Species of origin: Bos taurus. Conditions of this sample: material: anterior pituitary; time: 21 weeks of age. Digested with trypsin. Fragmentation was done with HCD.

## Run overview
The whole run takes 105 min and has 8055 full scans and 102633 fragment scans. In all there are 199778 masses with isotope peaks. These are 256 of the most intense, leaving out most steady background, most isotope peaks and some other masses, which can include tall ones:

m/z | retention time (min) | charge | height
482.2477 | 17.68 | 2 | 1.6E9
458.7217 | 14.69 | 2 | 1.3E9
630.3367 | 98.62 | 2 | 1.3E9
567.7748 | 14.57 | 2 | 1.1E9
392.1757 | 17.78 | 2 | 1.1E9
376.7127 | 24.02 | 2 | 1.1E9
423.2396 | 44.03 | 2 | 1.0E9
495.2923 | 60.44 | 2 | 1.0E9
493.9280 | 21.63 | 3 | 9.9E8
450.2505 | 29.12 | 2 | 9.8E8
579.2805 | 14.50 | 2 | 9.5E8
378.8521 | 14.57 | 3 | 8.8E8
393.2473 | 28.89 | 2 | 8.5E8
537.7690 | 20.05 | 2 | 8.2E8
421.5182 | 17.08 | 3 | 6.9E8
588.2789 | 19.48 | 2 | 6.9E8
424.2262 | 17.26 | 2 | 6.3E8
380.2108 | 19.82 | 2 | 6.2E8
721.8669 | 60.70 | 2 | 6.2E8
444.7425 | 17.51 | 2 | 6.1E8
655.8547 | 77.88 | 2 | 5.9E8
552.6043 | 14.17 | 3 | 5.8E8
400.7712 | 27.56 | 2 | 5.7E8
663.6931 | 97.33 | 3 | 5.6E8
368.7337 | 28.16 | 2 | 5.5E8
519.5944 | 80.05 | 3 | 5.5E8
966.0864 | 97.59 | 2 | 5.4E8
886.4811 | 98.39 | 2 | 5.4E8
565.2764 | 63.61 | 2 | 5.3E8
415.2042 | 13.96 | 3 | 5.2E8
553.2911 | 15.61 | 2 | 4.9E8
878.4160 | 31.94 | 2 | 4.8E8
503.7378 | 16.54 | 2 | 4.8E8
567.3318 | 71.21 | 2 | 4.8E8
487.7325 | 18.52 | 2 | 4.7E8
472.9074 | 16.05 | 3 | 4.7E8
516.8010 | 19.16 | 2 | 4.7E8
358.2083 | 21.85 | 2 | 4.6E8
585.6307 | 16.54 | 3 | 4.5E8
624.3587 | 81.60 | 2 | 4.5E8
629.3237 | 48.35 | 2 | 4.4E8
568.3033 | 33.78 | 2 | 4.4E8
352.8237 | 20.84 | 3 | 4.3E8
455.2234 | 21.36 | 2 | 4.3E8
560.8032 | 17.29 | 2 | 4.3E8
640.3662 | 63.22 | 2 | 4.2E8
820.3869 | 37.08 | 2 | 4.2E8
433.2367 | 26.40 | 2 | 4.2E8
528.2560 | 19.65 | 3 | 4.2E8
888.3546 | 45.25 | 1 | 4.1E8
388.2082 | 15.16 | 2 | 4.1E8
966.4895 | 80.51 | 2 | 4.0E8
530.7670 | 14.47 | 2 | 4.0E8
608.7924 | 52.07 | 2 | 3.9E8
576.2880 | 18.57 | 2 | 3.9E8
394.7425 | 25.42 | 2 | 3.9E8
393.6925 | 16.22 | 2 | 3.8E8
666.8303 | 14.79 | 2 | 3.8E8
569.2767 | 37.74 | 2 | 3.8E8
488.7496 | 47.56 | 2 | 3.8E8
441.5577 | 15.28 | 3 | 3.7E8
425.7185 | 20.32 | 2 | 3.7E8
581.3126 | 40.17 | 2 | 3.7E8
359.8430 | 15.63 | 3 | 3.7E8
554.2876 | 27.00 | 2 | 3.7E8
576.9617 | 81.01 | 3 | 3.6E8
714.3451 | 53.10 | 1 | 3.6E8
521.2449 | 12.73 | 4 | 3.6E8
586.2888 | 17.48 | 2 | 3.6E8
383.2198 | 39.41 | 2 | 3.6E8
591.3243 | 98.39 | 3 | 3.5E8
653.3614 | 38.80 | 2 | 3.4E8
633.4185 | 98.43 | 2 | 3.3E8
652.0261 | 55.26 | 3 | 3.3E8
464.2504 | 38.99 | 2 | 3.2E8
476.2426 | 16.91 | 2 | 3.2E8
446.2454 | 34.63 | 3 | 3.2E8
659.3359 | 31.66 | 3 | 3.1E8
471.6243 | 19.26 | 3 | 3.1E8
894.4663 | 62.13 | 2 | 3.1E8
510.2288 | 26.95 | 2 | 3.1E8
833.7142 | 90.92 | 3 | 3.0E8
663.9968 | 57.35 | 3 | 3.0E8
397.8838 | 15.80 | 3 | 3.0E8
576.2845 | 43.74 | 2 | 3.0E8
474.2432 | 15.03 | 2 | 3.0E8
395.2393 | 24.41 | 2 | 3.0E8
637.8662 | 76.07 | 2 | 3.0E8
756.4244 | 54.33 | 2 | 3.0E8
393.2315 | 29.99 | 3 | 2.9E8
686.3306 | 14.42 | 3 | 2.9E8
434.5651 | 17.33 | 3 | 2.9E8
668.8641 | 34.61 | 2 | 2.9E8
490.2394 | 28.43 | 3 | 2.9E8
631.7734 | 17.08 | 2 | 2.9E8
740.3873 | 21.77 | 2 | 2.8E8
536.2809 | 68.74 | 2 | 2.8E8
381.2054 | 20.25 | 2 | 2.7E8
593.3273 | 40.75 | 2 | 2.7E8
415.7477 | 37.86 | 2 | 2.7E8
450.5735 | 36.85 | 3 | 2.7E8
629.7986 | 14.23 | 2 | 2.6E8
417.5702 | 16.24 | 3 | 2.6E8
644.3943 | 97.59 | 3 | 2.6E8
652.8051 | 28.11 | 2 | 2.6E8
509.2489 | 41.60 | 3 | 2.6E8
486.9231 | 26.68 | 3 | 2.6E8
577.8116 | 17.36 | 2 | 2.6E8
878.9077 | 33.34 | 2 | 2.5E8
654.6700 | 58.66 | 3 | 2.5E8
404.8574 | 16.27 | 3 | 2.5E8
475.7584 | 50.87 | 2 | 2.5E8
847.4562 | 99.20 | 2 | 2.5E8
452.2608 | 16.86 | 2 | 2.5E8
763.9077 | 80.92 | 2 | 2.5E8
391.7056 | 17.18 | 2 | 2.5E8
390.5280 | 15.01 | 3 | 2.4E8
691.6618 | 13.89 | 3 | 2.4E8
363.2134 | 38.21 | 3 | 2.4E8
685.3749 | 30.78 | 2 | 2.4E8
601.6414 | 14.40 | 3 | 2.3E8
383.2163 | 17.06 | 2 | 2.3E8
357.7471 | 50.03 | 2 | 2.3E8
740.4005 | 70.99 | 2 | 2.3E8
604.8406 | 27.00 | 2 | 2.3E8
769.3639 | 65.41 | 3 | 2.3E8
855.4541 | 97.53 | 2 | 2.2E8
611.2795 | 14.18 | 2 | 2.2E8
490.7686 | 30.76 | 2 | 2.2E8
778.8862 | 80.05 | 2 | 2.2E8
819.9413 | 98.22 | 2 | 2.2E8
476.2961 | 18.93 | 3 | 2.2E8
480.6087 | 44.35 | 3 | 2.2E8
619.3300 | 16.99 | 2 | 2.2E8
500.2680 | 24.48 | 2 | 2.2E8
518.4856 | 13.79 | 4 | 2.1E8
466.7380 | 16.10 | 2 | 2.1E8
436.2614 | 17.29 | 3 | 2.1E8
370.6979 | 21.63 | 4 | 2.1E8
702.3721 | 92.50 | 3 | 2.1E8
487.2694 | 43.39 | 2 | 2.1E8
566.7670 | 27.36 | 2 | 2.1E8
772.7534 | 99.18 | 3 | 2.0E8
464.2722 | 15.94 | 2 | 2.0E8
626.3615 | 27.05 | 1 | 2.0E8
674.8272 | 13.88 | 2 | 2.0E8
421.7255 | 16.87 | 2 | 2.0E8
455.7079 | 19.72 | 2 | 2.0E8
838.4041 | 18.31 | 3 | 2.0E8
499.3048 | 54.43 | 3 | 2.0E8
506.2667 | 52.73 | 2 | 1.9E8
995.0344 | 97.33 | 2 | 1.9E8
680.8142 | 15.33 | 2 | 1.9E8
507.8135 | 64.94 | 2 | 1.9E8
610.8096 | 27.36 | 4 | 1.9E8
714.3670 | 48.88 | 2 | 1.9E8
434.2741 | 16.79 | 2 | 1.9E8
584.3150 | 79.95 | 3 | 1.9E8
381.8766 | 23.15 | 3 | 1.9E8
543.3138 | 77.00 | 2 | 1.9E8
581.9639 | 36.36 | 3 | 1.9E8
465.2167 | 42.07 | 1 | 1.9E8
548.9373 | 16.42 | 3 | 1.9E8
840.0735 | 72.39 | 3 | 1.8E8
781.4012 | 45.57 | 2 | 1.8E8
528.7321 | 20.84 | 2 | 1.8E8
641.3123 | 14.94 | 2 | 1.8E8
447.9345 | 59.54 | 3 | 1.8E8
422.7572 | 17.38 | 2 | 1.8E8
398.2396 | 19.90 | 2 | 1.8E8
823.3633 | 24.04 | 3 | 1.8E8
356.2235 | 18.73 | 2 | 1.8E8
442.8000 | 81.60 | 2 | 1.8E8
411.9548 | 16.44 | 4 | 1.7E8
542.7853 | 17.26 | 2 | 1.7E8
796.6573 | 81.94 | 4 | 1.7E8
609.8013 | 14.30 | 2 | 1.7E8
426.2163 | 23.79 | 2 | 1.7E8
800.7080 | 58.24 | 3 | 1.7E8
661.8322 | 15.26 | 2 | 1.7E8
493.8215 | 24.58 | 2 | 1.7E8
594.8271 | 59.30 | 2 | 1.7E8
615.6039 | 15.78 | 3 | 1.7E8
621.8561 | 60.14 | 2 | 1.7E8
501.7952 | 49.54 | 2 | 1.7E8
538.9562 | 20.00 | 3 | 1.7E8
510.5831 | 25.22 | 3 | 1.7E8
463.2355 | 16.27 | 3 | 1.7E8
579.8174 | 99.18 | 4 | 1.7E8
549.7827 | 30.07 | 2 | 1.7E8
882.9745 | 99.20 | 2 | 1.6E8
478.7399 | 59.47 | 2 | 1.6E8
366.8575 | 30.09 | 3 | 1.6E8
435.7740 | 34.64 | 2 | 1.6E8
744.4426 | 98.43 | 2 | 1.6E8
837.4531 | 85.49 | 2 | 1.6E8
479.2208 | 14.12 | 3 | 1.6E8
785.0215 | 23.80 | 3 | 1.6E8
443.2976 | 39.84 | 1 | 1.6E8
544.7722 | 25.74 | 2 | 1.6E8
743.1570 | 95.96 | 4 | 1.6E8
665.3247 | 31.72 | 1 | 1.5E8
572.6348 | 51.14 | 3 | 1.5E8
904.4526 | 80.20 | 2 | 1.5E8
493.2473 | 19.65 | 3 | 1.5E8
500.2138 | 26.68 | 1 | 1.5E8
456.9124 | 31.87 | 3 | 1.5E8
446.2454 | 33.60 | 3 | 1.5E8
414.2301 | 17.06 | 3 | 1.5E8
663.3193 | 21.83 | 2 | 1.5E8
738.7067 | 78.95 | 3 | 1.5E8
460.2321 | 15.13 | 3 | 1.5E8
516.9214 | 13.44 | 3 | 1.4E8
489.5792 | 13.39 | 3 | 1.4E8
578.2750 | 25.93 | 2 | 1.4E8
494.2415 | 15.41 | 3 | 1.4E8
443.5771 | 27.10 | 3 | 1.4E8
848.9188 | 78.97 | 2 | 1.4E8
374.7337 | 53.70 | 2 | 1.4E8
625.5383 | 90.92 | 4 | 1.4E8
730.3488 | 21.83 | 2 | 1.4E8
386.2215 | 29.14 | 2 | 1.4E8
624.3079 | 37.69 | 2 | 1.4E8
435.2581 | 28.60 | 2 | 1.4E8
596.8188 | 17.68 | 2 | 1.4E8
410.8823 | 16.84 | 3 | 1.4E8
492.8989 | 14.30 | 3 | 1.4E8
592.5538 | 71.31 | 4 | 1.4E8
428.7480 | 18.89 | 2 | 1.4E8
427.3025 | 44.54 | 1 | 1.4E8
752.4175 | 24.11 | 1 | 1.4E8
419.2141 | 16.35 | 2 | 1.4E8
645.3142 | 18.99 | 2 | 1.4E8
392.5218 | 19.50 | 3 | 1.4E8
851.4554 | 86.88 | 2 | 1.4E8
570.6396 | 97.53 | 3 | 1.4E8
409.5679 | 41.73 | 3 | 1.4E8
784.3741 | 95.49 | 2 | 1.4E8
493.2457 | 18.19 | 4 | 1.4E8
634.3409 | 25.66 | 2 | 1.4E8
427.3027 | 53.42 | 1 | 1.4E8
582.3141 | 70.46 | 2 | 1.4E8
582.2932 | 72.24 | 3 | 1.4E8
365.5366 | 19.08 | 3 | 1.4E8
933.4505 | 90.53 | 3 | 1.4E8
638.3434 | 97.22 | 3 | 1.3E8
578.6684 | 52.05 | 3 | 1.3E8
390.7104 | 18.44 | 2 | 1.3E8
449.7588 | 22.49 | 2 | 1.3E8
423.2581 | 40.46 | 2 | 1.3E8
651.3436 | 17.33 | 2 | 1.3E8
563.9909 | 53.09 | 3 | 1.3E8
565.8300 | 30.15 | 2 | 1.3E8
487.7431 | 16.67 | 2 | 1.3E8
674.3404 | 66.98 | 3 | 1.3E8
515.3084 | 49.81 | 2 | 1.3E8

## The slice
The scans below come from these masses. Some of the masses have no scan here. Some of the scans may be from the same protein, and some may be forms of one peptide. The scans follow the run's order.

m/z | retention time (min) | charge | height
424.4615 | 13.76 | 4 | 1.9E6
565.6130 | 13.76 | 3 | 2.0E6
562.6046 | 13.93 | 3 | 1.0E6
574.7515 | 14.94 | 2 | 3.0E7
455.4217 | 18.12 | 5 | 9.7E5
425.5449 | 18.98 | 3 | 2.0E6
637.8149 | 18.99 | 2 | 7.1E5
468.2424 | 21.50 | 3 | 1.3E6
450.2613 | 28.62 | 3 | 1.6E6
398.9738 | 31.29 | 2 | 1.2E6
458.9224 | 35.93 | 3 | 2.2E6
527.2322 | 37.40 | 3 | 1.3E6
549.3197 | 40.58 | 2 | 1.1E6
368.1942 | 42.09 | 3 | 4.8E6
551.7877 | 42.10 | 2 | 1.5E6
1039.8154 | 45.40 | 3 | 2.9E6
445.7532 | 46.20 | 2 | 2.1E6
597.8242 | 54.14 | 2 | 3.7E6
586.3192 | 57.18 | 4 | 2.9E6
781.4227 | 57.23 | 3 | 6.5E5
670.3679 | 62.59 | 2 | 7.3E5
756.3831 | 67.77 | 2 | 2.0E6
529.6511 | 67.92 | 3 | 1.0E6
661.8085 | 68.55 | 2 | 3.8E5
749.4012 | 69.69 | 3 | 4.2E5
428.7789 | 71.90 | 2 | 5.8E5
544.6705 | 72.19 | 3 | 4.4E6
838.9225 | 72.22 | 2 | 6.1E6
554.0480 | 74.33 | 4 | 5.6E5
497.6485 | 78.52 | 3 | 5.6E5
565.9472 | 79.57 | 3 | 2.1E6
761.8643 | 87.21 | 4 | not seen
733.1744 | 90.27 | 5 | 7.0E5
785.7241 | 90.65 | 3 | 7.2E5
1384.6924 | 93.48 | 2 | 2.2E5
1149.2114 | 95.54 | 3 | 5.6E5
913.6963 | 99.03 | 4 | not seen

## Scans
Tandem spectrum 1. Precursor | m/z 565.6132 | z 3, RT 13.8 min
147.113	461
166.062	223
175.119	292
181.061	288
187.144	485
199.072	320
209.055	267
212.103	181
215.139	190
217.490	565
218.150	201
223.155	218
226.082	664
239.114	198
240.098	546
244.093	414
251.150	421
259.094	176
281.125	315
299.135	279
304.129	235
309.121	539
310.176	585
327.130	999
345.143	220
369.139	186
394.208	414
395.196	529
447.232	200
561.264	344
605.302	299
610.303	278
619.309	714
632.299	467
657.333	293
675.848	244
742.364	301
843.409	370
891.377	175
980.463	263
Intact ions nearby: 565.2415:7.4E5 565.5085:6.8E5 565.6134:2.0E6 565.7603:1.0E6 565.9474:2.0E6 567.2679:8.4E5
Leading candidate: ENTLGTVHTHSAHYK (99%)
Fragment annotation: 147.113 is y1, 187.144 is int. TL-28, 215.139 is int. TL, 226.082 is b2-18, 239.114 is int. HT, 244.093 is b2, 310.176 is y2, 327.130 is b3-18, 345.143 is b3, 447.232 is y3, 605.302 is y5, 610.303 is y11-18^2, 619.309 is y11^2, 675.848 is y12^2, 742.364 is y6, 843.409 is y7, 980.463 is y8

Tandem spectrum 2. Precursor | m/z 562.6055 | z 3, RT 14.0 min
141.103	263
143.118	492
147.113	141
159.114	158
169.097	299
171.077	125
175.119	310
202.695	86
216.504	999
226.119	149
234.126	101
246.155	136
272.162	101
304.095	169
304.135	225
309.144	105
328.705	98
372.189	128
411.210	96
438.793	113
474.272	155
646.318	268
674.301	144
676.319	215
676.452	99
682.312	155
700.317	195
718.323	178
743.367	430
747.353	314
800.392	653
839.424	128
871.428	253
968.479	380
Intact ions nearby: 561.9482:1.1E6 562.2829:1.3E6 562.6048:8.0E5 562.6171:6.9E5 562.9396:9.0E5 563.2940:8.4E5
Leading candidate: HPSHSATPAGPGDEVAR (99%)
Fragment annotation: 141.103 is int. PA-28, 169.097 is int. PA, 175.119 is y1, 226.119 is int. PAG, 246.155 is y2, 304.135 is b3-18, 309.144 is b6^2, 372.189 is y7^2, 474.272 is y4, 646.318 is y6, 700.317 is b7-18, 718.323 is b7, 743.367 is y7, 747.353 is b16-18^2, 800.392 is y8, 871.428 is y9, 968.479 is y10

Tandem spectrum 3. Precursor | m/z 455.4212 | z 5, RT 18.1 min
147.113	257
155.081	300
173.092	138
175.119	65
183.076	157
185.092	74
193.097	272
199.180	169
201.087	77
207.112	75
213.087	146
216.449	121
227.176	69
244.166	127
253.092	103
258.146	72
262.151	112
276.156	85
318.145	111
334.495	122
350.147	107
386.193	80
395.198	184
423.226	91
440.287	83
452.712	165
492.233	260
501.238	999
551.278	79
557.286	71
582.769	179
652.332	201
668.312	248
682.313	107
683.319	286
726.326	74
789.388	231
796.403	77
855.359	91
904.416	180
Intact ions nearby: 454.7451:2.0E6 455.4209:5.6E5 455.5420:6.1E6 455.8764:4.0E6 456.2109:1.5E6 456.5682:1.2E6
Leading candidate: GYLGPPHQGPPMHHVPGHDSR (60%)
Fragment annotation: 175.119 is y1, 193.097 is a2, 262.151 is y2, 551.278 is b11^2, 668.312 is y6
Probably co-isolated: EAYPDHTQFEK, charge 3, m/z 455.54; its peaks: 147.113 is y1, 201.087 is b2, 276.156 is y2, 423.226 is y3, 652.332 is y5, 789.388 is y6, 904.416 is y7

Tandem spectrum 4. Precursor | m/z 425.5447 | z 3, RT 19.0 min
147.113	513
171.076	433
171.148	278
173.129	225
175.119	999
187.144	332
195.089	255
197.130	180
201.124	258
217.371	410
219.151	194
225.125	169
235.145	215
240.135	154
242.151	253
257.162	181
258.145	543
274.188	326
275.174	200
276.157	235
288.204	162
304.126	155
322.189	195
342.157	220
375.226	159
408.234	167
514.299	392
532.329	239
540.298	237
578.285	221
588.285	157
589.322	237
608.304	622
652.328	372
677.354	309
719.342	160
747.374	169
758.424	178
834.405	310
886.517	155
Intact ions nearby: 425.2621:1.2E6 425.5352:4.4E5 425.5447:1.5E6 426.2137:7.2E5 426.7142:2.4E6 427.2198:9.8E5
Leading candidate: VFGHSSGPMVEK (99%)
Fragment annotation: 147.113 is y1, 219.151 is a2, 258.145 is y2-18, 276.157 is y2, 342.157 is int. FGH, 375.226 is y3, 588.285 is y11^2, 747.374 is y7, 834.405 is y8

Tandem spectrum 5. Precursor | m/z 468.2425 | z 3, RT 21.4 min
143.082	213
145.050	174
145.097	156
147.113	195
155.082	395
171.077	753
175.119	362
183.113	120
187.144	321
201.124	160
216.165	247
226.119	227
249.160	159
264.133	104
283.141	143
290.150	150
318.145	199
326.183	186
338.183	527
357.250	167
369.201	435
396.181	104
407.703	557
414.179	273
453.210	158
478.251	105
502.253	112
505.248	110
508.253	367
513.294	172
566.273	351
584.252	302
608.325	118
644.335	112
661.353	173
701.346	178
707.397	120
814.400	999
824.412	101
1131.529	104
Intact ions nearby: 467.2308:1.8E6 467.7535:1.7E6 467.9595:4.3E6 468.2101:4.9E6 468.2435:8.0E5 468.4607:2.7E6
Leading candidate: QGGGNLVTMTTAPR (60%)
Fragment annotation: 175.119 is y1, 326.183 is y3-17, 414.179 is b5, 608.325 is b7-18, 1131.529 is b12

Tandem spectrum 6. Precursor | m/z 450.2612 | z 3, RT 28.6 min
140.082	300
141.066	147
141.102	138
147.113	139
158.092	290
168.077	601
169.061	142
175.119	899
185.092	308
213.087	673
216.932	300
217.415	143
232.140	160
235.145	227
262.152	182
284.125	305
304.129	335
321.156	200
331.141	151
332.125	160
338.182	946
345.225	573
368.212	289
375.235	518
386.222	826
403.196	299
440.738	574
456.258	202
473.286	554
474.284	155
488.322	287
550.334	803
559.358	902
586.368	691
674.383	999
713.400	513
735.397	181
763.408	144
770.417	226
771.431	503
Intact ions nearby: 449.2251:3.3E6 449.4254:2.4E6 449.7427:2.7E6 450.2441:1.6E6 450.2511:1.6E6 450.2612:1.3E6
Leading candidate: RKYESVLQLGR (99%)
Fragment annotation: 158.092 is y1-17, 175.119 is y1, 232.140 is y2, 345.225 is y3, 456.258 is y4-17, 473.286 is y4, 586.368 is y5, 763.408 is b6

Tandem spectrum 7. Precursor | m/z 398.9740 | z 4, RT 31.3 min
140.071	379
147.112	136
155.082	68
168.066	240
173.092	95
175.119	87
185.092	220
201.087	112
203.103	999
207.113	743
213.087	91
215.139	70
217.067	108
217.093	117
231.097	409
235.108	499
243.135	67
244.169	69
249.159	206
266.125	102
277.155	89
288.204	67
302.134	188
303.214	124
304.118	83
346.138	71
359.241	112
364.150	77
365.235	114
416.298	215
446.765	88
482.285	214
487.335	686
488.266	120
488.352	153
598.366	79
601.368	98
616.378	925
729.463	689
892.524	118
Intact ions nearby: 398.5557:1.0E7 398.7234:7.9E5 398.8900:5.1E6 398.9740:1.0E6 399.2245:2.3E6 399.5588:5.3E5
Leading candidate: not identified

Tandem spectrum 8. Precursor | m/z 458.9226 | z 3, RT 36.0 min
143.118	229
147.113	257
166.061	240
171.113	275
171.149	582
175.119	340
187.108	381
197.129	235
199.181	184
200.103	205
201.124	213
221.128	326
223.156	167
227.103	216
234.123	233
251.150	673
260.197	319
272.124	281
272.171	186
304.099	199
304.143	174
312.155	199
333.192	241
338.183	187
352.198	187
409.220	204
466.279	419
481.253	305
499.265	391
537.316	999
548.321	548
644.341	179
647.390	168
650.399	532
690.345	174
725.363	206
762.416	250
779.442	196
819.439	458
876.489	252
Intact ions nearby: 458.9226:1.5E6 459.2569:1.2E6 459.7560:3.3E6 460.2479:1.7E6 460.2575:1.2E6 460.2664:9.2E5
Leading candidate: LHTFPELAYRK (99%)
Fragment annotation: 147.113 is y1, 223.156 is a2, 227.103 is int. PE, 251.150 is b2, 352.198 is b3, 466.279 is y3, 481.253 is b4-18, 499.265 is b4, 537.316 is y4, 650.399 is y5, 725.363 is b6, 762.416 is y6-17, 779.442 is y6, 876.489 is y7
Probably co-isolated: VGDVYIPR, charge 2, m/z 459.76; its peaks: 175.119 is y1, 272.124 is b3, 272.171 is y2, 548.321 is y4, 647.390 is y5, 819.439 is y7

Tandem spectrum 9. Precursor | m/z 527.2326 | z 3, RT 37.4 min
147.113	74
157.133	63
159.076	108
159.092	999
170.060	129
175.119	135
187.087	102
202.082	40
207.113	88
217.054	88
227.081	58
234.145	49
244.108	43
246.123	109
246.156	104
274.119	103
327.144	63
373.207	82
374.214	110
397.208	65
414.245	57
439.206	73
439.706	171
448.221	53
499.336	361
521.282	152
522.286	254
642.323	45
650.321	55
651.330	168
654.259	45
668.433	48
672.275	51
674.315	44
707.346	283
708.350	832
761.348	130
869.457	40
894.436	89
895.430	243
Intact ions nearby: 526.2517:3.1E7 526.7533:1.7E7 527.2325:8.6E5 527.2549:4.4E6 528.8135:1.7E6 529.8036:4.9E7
Leading candidate: EHGFNSFSNYYSK (90%)
Fragment annotation: 147.113 is y1, 234.145 is y2, 397.208 is y3, 654.259 is b6-18, 672.275 is b6, 674.315 is y5, 761.348 is y6

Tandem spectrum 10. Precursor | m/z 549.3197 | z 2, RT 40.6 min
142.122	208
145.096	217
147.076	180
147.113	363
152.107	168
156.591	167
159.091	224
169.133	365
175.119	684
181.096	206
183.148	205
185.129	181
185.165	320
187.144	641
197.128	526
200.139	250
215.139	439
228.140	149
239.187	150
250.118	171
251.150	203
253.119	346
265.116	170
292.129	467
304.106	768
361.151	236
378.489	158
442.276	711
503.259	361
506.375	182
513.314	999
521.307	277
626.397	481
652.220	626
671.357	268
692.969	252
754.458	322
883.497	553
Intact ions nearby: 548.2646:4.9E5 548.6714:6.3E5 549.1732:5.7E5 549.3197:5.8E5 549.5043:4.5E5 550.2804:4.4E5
Leading candidate: LTEQLAGPLR (99%)
Fragment annotation: 175.119 is y1, 185.129 is int. LA, 187.144 is a2, 197.128 is b2-18, 215.139 is b2, 442.276 is y4, 513.314 is y5, 626.397 is y6, 754.458 is y7, 883.497 is y8

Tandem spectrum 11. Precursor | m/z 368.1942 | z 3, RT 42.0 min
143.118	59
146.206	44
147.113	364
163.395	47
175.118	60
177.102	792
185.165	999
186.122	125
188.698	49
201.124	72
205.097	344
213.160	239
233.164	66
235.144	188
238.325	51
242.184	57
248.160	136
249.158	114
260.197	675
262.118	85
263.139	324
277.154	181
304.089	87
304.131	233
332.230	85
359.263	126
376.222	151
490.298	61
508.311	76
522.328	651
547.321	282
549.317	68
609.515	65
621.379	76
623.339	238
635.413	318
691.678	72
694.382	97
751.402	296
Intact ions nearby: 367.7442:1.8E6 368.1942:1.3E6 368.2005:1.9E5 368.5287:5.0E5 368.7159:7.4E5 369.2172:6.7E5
Leading candidate: FGFGFGGTGKK (99%)
Fragment annotation: 147.113 is y1, 177.102 is a2, 205.097 is b2, 262.118 is int. GFG, 332.230 is y3, 490.298 is y5, 547.321 is y6, 694.382 is y7, 751.402 is y8

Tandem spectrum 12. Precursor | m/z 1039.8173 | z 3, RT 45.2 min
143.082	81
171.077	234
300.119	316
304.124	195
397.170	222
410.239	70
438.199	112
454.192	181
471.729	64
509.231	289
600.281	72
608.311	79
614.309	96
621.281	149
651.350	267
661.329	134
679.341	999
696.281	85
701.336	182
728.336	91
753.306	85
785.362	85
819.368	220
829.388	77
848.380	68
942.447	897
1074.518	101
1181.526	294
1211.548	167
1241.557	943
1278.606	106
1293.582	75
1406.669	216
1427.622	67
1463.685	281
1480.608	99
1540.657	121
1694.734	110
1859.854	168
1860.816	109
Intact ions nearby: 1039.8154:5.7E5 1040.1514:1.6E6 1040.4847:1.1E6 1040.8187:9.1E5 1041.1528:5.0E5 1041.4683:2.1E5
Leading candidate: NLSGEPRTSQGSPQPSGSGGSGTPPHQPEER at M+2 (35%) / PPGPTPADAEAC[Carbamidomethyl]PAWERGAWPEGAERSPR at M+2 (5%)
More than one peptide fits the precursor and some of the fragments.
Fragment annotation, taking the likeliest candidate: 438.199 is y7-17^2, 471.729 is b9^2, 942.447 is b9, 1181.526 is y24^2, 1293.582 is b27^2

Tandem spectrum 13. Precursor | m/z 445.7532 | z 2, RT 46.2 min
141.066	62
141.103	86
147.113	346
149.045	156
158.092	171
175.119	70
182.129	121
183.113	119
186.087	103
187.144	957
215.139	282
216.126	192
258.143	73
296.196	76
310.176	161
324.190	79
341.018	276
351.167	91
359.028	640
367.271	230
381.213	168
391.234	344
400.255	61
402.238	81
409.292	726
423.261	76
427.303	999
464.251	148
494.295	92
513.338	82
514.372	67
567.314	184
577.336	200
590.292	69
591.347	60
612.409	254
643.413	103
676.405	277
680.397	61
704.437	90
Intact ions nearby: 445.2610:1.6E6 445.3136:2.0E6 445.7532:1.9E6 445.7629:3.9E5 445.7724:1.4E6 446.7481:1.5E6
Leading candidate: DIPAISFK (90%)
Fragment annotation: 147.113 is y1, 381.213 is y3, 494.295 is y4
Probably co-isolated: TLVLLM[Oxidation]GK, charge 2, m/z 445.77; its peaks: 215.139 is b2, 351.167 is y3, 464.251 is y4, 577.336 is y5, 676.405 is y6

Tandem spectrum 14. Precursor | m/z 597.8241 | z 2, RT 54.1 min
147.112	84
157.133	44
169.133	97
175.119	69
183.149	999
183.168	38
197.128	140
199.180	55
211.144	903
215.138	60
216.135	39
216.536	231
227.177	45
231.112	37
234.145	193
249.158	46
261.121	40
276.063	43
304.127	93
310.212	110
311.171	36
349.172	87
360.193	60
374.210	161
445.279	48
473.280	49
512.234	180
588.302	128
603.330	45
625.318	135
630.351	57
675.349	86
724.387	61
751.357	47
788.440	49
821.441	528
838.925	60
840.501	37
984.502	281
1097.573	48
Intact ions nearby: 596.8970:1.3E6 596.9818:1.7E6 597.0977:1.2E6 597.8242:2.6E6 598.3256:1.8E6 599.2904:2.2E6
Leading candidate: PLYPVIYDSK (99%)
Fragment annotation: 147.112 is y1, 169.133 is int. PV-28, 183.149 is a2, 197.128 is int. PV, 211.144 is b2, 216.135 is y2-18, 234.145 is y2, 261.121 is int. YP, 310.212 is int. PVI, 349.172 is y3, 360.193 is int. YPV, 374.210 is b3, 512.234 is y4, 588.302 is int. PVIYD, 625.318 is y5, 724.387 is y6, 821.441 is y7, 984.502 is y8

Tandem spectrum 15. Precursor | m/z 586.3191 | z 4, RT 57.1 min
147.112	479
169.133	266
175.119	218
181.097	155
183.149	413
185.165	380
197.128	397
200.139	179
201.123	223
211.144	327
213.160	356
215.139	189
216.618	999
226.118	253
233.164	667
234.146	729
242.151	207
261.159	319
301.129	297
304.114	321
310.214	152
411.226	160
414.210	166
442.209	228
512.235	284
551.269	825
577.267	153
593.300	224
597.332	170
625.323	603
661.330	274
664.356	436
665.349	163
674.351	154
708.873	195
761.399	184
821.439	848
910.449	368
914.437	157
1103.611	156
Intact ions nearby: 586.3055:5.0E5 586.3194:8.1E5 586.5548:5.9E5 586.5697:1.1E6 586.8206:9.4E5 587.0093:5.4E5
Relative to scan 14, this peptide measures about 1147.61 Da heavier. Shared peaks include that scan's y1, y2, y4, y5 and y7.
Leading candidate: HYLHIIENKPLYPVIYDSK (99%)
Fragment annotation: 147.112 is y1, 234.146 is y2, 301.129 is b2, 310.214 is int. PVI, 411.226 is y7^2, 414.210 is b3, 512.235 is y4, 551.269 is b4, 625.323 is y5, 664.356 is b5, 761.399 is b12^2, 821.439 is y7

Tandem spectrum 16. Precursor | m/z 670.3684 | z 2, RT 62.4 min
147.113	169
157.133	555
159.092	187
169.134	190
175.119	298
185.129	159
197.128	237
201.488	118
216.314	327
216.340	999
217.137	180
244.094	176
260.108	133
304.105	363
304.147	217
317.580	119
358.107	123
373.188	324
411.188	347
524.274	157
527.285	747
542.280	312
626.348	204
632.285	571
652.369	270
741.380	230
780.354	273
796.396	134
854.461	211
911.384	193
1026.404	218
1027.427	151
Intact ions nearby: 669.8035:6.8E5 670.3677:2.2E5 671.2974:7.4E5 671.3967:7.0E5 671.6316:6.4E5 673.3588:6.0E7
Leading candidate: IMQLLDVPPGEK (99%)
Fragment annotation: 147.113 is y1, 217.137 is a2, 373.188 is b3, 527.285 is y5, 626.348 is y6, 741.380 is y7, 854.461 is y8

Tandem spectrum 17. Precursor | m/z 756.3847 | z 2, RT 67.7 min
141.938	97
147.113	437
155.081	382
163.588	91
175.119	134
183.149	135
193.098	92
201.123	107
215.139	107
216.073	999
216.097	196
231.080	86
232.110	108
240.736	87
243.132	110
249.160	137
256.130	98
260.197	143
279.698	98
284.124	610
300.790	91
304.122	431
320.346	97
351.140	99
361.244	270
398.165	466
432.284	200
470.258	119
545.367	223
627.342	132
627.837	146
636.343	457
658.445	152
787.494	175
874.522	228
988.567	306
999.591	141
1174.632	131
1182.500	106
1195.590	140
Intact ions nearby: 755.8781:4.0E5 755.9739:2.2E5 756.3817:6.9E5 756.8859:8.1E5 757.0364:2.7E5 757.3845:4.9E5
Leading candidate: [Gln->pyro-Glu]-QEPGENSEILATLK (99%)
Fragment annotation: 147.113 is y1, 260.197 is y2, 284.124 is int. EPG, 361.244 is y3, 398.165 is int. PGEN, 432.284 is y4, 545.367 is y5, 627.342 is y12-18^2, 627.837 is y12-17^2, 636.343 is y12^2, 658.445 is y6, 787.494 is y7, 874.522 is y8, 988.567 is y9, 1174.632 is y11

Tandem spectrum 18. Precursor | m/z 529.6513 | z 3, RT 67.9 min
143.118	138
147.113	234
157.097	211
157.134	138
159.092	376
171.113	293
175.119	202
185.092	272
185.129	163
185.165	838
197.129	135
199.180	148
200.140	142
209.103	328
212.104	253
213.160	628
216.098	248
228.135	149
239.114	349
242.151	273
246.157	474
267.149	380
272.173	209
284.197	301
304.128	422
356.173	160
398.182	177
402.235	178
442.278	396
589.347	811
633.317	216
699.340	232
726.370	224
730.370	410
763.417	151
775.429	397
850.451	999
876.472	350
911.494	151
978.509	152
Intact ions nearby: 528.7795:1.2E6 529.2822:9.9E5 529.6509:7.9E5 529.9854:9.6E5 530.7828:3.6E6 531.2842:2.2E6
Leading candidate: IVVALLQPAAHLDAR (90%)
Fragment annotation: 175.119 is y1, 185.165 is a2, 213.160 is b2, 246.157 is y2, 284.197 is int. VAL, 850.451 is y8, 978.509 is y9

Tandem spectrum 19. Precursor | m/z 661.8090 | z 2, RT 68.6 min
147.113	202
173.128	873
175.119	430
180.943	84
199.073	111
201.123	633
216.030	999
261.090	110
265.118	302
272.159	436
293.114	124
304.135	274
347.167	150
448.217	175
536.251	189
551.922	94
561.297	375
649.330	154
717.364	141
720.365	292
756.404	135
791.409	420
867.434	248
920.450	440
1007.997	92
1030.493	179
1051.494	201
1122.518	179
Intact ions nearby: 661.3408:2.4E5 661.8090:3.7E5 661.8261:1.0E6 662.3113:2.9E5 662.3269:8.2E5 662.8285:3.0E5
Leading candidate: EYYFAITMER (99%)
Fragment annotation: 175.119 is y1, 265.118 is a2, 293.114 is b2, 536.251 is y4, 649.330 is y5, 720.365 is y6, 867.434 is y7, 1030.493 is y8

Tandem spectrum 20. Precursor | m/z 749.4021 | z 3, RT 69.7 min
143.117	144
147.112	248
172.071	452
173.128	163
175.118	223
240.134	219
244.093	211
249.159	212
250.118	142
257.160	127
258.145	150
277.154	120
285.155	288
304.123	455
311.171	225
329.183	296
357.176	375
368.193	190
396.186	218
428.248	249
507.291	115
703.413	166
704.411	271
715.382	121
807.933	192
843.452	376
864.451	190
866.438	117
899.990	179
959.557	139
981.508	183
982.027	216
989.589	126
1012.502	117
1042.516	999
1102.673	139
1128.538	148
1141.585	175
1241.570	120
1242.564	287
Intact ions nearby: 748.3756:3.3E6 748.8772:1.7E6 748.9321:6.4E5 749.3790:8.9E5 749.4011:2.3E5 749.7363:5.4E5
Leading candidate: GNIYLAGQNIQDVSLESLRR (90%)
Fragment annotation: 172.071 is b2, 175.118 is y1, 257.160 is a3, 285.155 is b3, 357.176 is int. IQD, 715.382 is y12^2, 807.933 is y14^2, 843.452 is y15^2, 899.990 is y16^2, 959.557 is y8, 981.508 is y17^2

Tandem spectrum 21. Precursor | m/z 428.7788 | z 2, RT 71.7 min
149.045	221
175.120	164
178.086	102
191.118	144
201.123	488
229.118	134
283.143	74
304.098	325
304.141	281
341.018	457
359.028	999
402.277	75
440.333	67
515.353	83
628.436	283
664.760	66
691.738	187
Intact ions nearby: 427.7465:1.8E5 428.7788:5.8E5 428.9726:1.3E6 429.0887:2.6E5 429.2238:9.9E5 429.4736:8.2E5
Leading candidate: DLLLALAK (90%)
Fragment annotation: 201.123 is a2, 229.118 is b2, 402.277 is y4, 515.353 is y5, 628.436 is y6

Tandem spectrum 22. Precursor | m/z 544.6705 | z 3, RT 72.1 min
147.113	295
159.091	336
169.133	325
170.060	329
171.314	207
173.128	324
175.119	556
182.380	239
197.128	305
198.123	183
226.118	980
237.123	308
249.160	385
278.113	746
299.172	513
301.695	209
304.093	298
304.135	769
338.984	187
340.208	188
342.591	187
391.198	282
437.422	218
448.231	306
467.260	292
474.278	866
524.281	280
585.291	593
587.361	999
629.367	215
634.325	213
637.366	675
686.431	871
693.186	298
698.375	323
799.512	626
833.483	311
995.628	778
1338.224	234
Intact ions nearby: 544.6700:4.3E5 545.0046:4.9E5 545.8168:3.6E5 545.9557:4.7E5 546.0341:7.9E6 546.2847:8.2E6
Leading candidate: PQLQGIPVLVLGNKR (99%)
Fragment annotation: 169.133 is int. PV-28, 175.119 is y1, 197.128 is int. PV, 198.123 is a2, 226.118 is b2, 299.172 is int. LQG, 467.260 is b4, 474.278 is y4, 524.281 is b5, 587.361 is y5, 637.366 is b6, 686.431 is y6, 799.512 is y7, 833.483 is b8, 995.628 is y9

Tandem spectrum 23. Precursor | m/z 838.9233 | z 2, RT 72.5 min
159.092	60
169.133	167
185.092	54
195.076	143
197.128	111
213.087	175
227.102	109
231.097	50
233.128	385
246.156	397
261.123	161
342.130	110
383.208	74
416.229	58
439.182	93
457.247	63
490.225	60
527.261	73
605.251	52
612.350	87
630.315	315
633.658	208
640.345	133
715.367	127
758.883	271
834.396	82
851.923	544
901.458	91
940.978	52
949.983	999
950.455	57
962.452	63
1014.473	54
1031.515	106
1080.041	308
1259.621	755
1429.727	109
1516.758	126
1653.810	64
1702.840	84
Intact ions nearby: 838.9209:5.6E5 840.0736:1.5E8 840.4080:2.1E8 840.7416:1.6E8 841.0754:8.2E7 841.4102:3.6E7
Leading candidate: ETFQNIFLDVSHAR (60%)
Fragment annotation: 213.087 is b2-18, 231.097 is b2, 246.156 is y2, 383.208 is y3, 715.367 is y12-17^2, 1429.727 is y12-17

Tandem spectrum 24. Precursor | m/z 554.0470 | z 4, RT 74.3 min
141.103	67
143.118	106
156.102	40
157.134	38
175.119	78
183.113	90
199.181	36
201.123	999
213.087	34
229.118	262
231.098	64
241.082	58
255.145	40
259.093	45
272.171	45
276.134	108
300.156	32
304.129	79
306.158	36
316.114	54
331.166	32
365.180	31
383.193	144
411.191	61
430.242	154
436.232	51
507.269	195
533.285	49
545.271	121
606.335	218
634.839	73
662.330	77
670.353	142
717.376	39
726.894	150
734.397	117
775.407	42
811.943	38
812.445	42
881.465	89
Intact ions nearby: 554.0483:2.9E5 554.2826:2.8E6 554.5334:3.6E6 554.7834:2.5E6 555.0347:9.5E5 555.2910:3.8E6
Leading candidate: VGPQMHVHLASAPLLEQVMR (90%)
Fragment annotation: 175.119 is y1, 306.158 is y2, 365.180 is b4-17, 436.232 is y7-17^2, 533.285 is y4, 662.330 is y5, 775.407 is y6

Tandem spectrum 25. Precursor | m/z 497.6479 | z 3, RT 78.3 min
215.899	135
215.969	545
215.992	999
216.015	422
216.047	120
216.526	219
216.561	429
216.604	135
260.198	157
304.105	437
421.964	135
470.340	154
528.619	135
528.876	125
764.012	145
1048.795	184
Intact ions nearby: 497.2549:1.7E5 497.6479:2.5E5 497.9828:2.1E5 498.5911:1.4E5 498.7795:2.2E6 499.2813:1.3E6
Leading candidate: KLPQVENVLPLLK (60%)
Fragment annotation: 260.198 is y2, 470.340 is y4

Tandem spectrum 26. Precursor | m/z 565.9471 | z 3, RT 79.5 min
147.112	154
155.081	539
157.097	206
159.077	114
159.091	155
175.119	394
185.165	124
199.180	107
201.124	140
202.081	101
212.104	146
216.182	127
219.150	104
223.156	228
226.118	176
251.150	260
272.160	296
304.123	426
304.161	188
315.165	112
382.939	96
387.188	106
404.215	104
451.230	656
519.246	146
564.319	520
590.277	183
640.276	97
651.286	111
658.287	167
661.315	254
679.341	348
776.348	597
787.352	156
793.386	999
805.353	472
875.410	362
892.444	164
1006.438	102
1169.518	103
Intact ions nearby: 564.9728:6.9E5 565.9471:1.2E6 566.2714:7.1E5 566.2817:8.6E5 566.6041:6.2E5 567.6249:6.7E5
Leading candidate: GVSAIVYMVDAADQEK (99%)
Fragment annotation: 147.112 is y1, 157.097 is b2, 226.118 is b3-18, 272.160 is int. SAI, 315.165 is b4, 387.188 is y3-17, 404.215 is y3, 519.246 is y4, 590.277 is y5, 661.315 is y6, 776.348 is y7, 875.410 is y8, 1006.438 is y9, 1169.518 is y10

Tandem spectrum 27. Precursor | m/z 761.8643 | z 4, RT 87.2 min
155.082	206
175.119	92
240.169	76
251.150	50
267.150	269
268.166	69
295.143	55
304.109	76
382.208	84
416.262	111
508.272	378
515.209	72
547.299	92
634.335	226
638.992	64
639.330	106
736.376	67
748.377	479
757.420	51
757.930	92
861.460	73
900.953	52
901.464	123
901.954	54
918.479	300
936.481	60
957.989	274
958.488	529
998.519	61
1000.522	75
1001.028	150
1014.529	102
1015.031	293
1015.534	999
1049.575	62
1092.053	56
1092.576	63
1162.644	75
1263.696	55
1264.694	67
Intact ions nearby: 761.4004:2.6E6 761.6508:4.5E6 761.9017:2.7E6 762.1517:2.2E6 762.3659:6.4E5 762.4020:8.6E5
Leading candidate: FFEEVNDAAKNDMLERVEETTMQGLK (60%)
Fragment annotation: 267.150 is a2, 295.143 is b2
Probably co-isolated: HLDRVDSILLTHIGDDNLPGINSMLQR, charge 4, m/z 761.40; its peaks: 175.119 is y1, 251.150 is b2, 416.262 is y3, 547.299 is y4, 634.335 is y5, 736.376 is b6, 748.377 is y6, 861.460 is y7, 918.479 is y8, 1015.534 is y9, 1049.575 is b9

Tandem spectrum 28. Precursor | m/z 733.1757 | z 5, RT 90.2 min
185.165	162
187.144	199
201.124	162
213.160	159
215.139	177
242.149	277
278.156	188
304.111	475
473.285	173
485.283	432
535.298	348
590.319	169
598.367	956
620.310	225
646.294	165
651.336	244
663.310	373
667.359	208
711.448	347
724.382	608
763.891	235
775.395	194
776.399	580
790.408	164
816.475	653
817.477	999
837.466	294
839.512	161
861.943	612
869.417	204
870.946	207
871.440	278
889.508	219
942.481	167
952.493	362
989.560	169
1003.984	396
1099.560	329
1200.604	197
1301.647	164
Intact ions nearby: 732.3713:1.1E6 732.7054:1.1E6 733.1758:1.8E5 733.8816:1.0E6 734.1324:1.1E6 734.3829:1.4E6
Leading candidate: LGQHVPTLHPTSEELTIAGMTFTTFDLGGHVQAR (90%)
Fragment annotation: 242.149 is int. IAG, 473.285 is y4, 535.298 is b5, 651.336 is y12^2, 667.359 is y6, 724.382 is y7, 763.891 is b14^2, 775.395 is y14^2, 837.466 is y8, 861.943 is b16-18^2, 869.417 is y16^2, 870.946 is b16^2, 871.440 is b16^2+i, 952.493 is y9, 1099.560 is y10, 1200.604 is y11, 1301.647 is y12

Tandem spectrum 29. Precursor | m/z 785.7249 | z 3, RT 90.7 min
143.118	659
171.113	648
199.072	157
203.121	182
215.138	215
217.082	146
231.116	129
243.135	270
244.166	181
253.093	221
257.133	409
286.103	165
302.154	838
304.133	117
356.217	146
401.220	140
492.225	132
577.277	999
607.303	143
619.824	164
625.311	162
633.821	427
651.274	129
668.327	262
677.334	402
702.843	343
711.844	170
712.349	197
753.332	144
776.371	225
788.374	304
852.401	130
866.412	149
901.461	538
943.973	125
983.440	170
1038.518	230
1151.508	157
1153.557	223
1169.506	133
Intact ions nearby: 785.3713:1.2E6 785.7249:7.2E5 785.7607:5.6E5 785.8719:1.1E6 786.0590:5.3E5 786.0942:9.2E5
Leading candidate: no confident match

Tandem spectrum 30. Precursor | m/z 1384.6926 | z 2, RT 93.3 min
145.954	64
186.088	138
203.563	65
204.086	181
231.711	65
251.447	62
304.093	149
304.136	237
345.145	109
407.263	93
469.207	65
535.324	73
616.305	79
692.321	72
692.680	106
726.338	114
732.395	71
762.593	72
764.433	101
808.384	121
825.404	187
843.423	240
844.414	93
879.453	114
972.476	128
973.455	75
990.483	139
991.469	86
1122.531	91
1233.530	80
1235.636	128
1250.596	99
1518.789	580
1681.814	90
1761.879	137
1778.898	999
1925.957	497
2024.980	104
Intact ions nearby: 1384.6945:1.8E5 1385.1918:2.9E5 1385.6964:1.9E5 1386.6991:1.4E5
Leading candidate: GQLTTDQVFPYPSVLNEDQTQFLK (99%)
Fragment annotation: 186.088 is b2, 407.263 is y3, 535.324 is y4, 616.305 is b6, 726.338 is b7-18, 764.433 is y6, 825.404 is b8-18, 843.423 is b8, 879.453 is y7, 972.476 is b9-18, 973.455 is b9-17, 990.483 is b9, 991.469 is y8-17, 1122.531 is y9, 1235.636 is y10, 1250.596 is b11, 1518.789 is y13, 1681.814 is y14, 1761.879 is y15-17, 1778.898 is y15, 1925.957 is y16

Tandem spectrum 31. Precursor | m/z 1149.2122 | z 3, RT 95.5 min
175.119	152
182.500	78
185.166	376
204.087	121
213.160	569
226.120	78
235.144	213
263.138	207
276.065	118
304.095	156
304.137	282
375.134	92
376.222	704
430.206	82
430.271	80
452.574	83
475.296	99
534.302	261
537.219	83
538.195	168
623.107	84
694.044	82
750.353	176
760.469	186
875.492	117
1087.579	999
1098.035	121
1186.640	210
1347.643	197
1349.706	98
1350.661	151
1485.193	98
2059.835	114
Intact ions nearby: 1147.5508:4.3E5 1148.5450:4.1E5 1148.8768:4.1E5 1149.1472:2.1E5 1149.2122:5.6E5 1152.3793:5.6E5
Leading candidate: LVYVC[Carbamidomethyl]DPVMGDQRDGEGAMYVPDDLLPVYR at M+3 (85%) / LVYVC[Carbamidomethyl]DPVMGDQ[Deamidated]RDGEGAMYVPDDLLPVYR at M+2 (5%)
The 1 Da shift has two readings: isotope or deamidation.
Fragment annotation, taking the likeliest candidate: 175.119 is y1, 185.166 is a2, 213.160 is b2, 235.144 is int. VY-28, 263.138 is int. VY, 276.065 is int. C[Carbamidomethyl]D, 304.095 is int. MGD, 375.134 is int. VC[Carbamidomethyl]D, 376.222 is b3, 475.296 is b4, 534.302 is y4, 538.195 is int. YVC[Carbamidomethyl]D, 750.353 is b6, 760.469 is y6, 875.492 is y7, 1087.579 is y9, 1186.640 is y10, 1349.706 is y11

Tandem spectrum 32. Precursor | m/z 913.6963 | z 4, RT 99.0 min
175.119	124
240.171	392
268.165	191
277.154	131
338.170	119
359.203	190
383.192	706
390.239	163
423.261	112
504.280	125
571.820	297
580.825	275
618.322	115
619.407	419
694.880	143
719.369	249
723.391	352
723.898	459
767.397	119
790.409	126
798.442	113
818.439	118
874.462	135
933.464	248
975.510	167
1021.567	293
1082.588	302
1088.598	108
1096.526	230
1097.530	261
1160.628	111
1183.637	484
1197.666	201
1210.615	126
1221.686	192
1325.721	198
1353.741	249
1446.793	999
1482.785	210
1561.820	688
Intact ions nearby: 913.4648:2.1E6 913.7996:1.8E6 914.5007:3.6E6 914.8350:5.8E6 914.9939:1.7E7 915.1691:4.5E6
Leading candidate: IHTQEEALEVMDMLHSMGPDTVVITSSDLLSPR (60%)
Fragment annotation: 175.119 is y1, 359.203 is y3, 874.462 is y8, 975.510 is y9, 1088.598 is y10
Probably co-isolated: GTETTLSLPIASDLELYDVTENSLR, charge 3, m/z 913.13; its peaks: 618.322 is y5, 719.369 is y6, 818.439 is y7, 933.464 is y8, 1096.526 is y9

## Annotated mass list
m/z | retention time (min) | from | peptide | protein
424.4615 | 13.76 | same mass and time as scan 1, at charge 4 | ENTLGTVHTHSAHYK | AOC3 (or a close relative)
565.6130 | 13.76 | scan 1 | ENTLGTVHTHSAHYK | AOC3 (or a close relative)
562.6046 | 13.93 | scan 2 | HPSHSATPAGPGDEVAR | ARFIP2
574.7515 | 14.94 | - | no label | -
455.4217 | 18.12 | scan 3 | GYLGPPHQGPPMHHVPGHDSR (uncertain) | CSTF2, if the peptide is right
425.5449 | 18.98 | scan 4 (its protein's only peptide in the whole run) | VFGHSSGPMVEK | FUNDC1 (rests on one peptide)
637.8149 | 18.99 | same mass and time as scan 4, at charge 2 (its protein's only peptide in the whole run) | VFGHSSGPMVEK | FUNDC1 (rests on one peptide)
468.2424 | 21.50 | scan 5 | QGGGNLVTMTTAPR (uncertain) | AOC3, if the peptide is right
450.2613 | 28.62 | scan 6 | RKYESVLQLGR | ARFIP2
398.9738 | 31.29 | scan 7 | no label | -
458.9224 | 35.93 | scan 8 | LHTFPELAYRK | FARSB
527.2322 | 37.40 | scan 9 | EHGFNSFSNYYSK | SARAF
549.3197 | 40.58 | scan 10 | LTEQLAGPLR | MTREX
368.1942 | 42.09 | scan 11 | FGFGFGGTGKK | DDX1
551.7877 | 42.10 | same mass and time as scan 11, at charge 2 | FGFGFGGTGKK | DDX1
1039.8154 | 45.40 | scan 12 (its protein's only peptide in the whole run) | NLSGEPRTSQGSPQPSGSGGSGTPPHQPEER at M+2 (only a guess) | HIVEP3, if the peptide is right (rests on one peptide)
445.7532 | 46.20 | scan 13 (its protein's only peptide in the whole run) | DIPAISFK | Uncharacterized protein C1orf141 homolog (Q2KIL1) (rests on one peptide)
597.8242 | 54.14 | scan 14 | PLYPVIYDSK | FARSB
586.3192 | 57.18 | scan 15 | HYLHIIENKPLYPVIYDSK | FARSB
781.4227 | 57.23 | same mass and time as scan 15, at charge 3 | HYLHIIENKPLYPVIYDSK | FARSB
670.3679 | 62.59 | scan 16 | IMQLLDVPPGEK | FARSB
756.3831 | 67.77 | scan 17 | [Gln->pyro-Glu]-QEPGENSEILATLK | GPX3
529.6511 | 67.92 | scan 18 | IVVALLQPAAHLDAR | ANXA9
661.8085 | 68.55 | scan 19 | EYYFAITMER | SUCLA2
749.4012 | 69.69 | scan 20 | GNIYLAGQNIQDVSLESLRR | ABCB7
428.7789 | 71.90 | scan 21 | DLLLALAK | ANXA9
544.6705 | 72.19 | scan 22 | PQLQGIPVLVLGNKR | ARL8B
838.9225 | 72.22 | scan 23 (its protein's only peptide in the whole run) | ETFQNIFLDVSHAR (uncertain) | GLYATL2, if the peptide is right (rests on one peptide)
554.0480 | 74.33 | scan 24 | VGPQMHVHLASAPLLEQVMR | CYP27A1
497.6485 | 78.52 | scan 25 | KLPQVENVLPLLK (uncertain) | MTREX, if the peptide is right
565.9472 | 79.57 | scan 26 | GVSAIVYMVDAADQEK | a variant or close relative of ARL8B
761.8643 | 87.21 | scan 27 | FFEEVNDAAKNDMLERVEETTMQGLK (uncertain) | ACADVL, if the peptide is right
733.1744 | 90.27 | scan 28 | LGQHVPTLHPTSEELTIAGMTFTTFDLGGHVQAR | SAR1B
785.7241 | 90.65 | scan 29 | no label | -
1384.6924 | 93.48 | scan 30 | GQLTTDQVFPYPSVLNEDQTQFLK | ACADVL
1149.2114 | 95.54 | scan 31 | LVYVC[Carbamidomethyl]DPVMGDQRDGEGAMYVPDDLLPVYR at M+3 | PDXK
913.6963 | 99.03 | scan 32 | IHTQEEALEVMDMLHSMGPDTVVITSSDLLSPR (uncertain) | PDXK, if the peptide is right

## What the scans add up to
- Scans 2 and 6: 2 peptides of Arfaptin-2 (ARFIP2, Q3ZCL5). These scans cover residues 70-86 and 138-148 of its 341 residues.
- Scans 8, 14, 15 and 16: 4 peptides of Phenylalanine--tRNA ligase beta subunit (FARSB, A0AAF6DLW2). These scans cover residues 220-238, 307-317 and 529-540 of its 600 residues.
- Scans 18 and 21: 2 peptides of Annexin A9 (ANXA9, Q3ZC08). These scans cover residues 106-120 and 177-184 of its 345 residues.
- Scans 22 and 26: 2 peptides of ADP-ribosylation factor-like protein 8B (ARL8B, Q2KI07) or of its close relatives.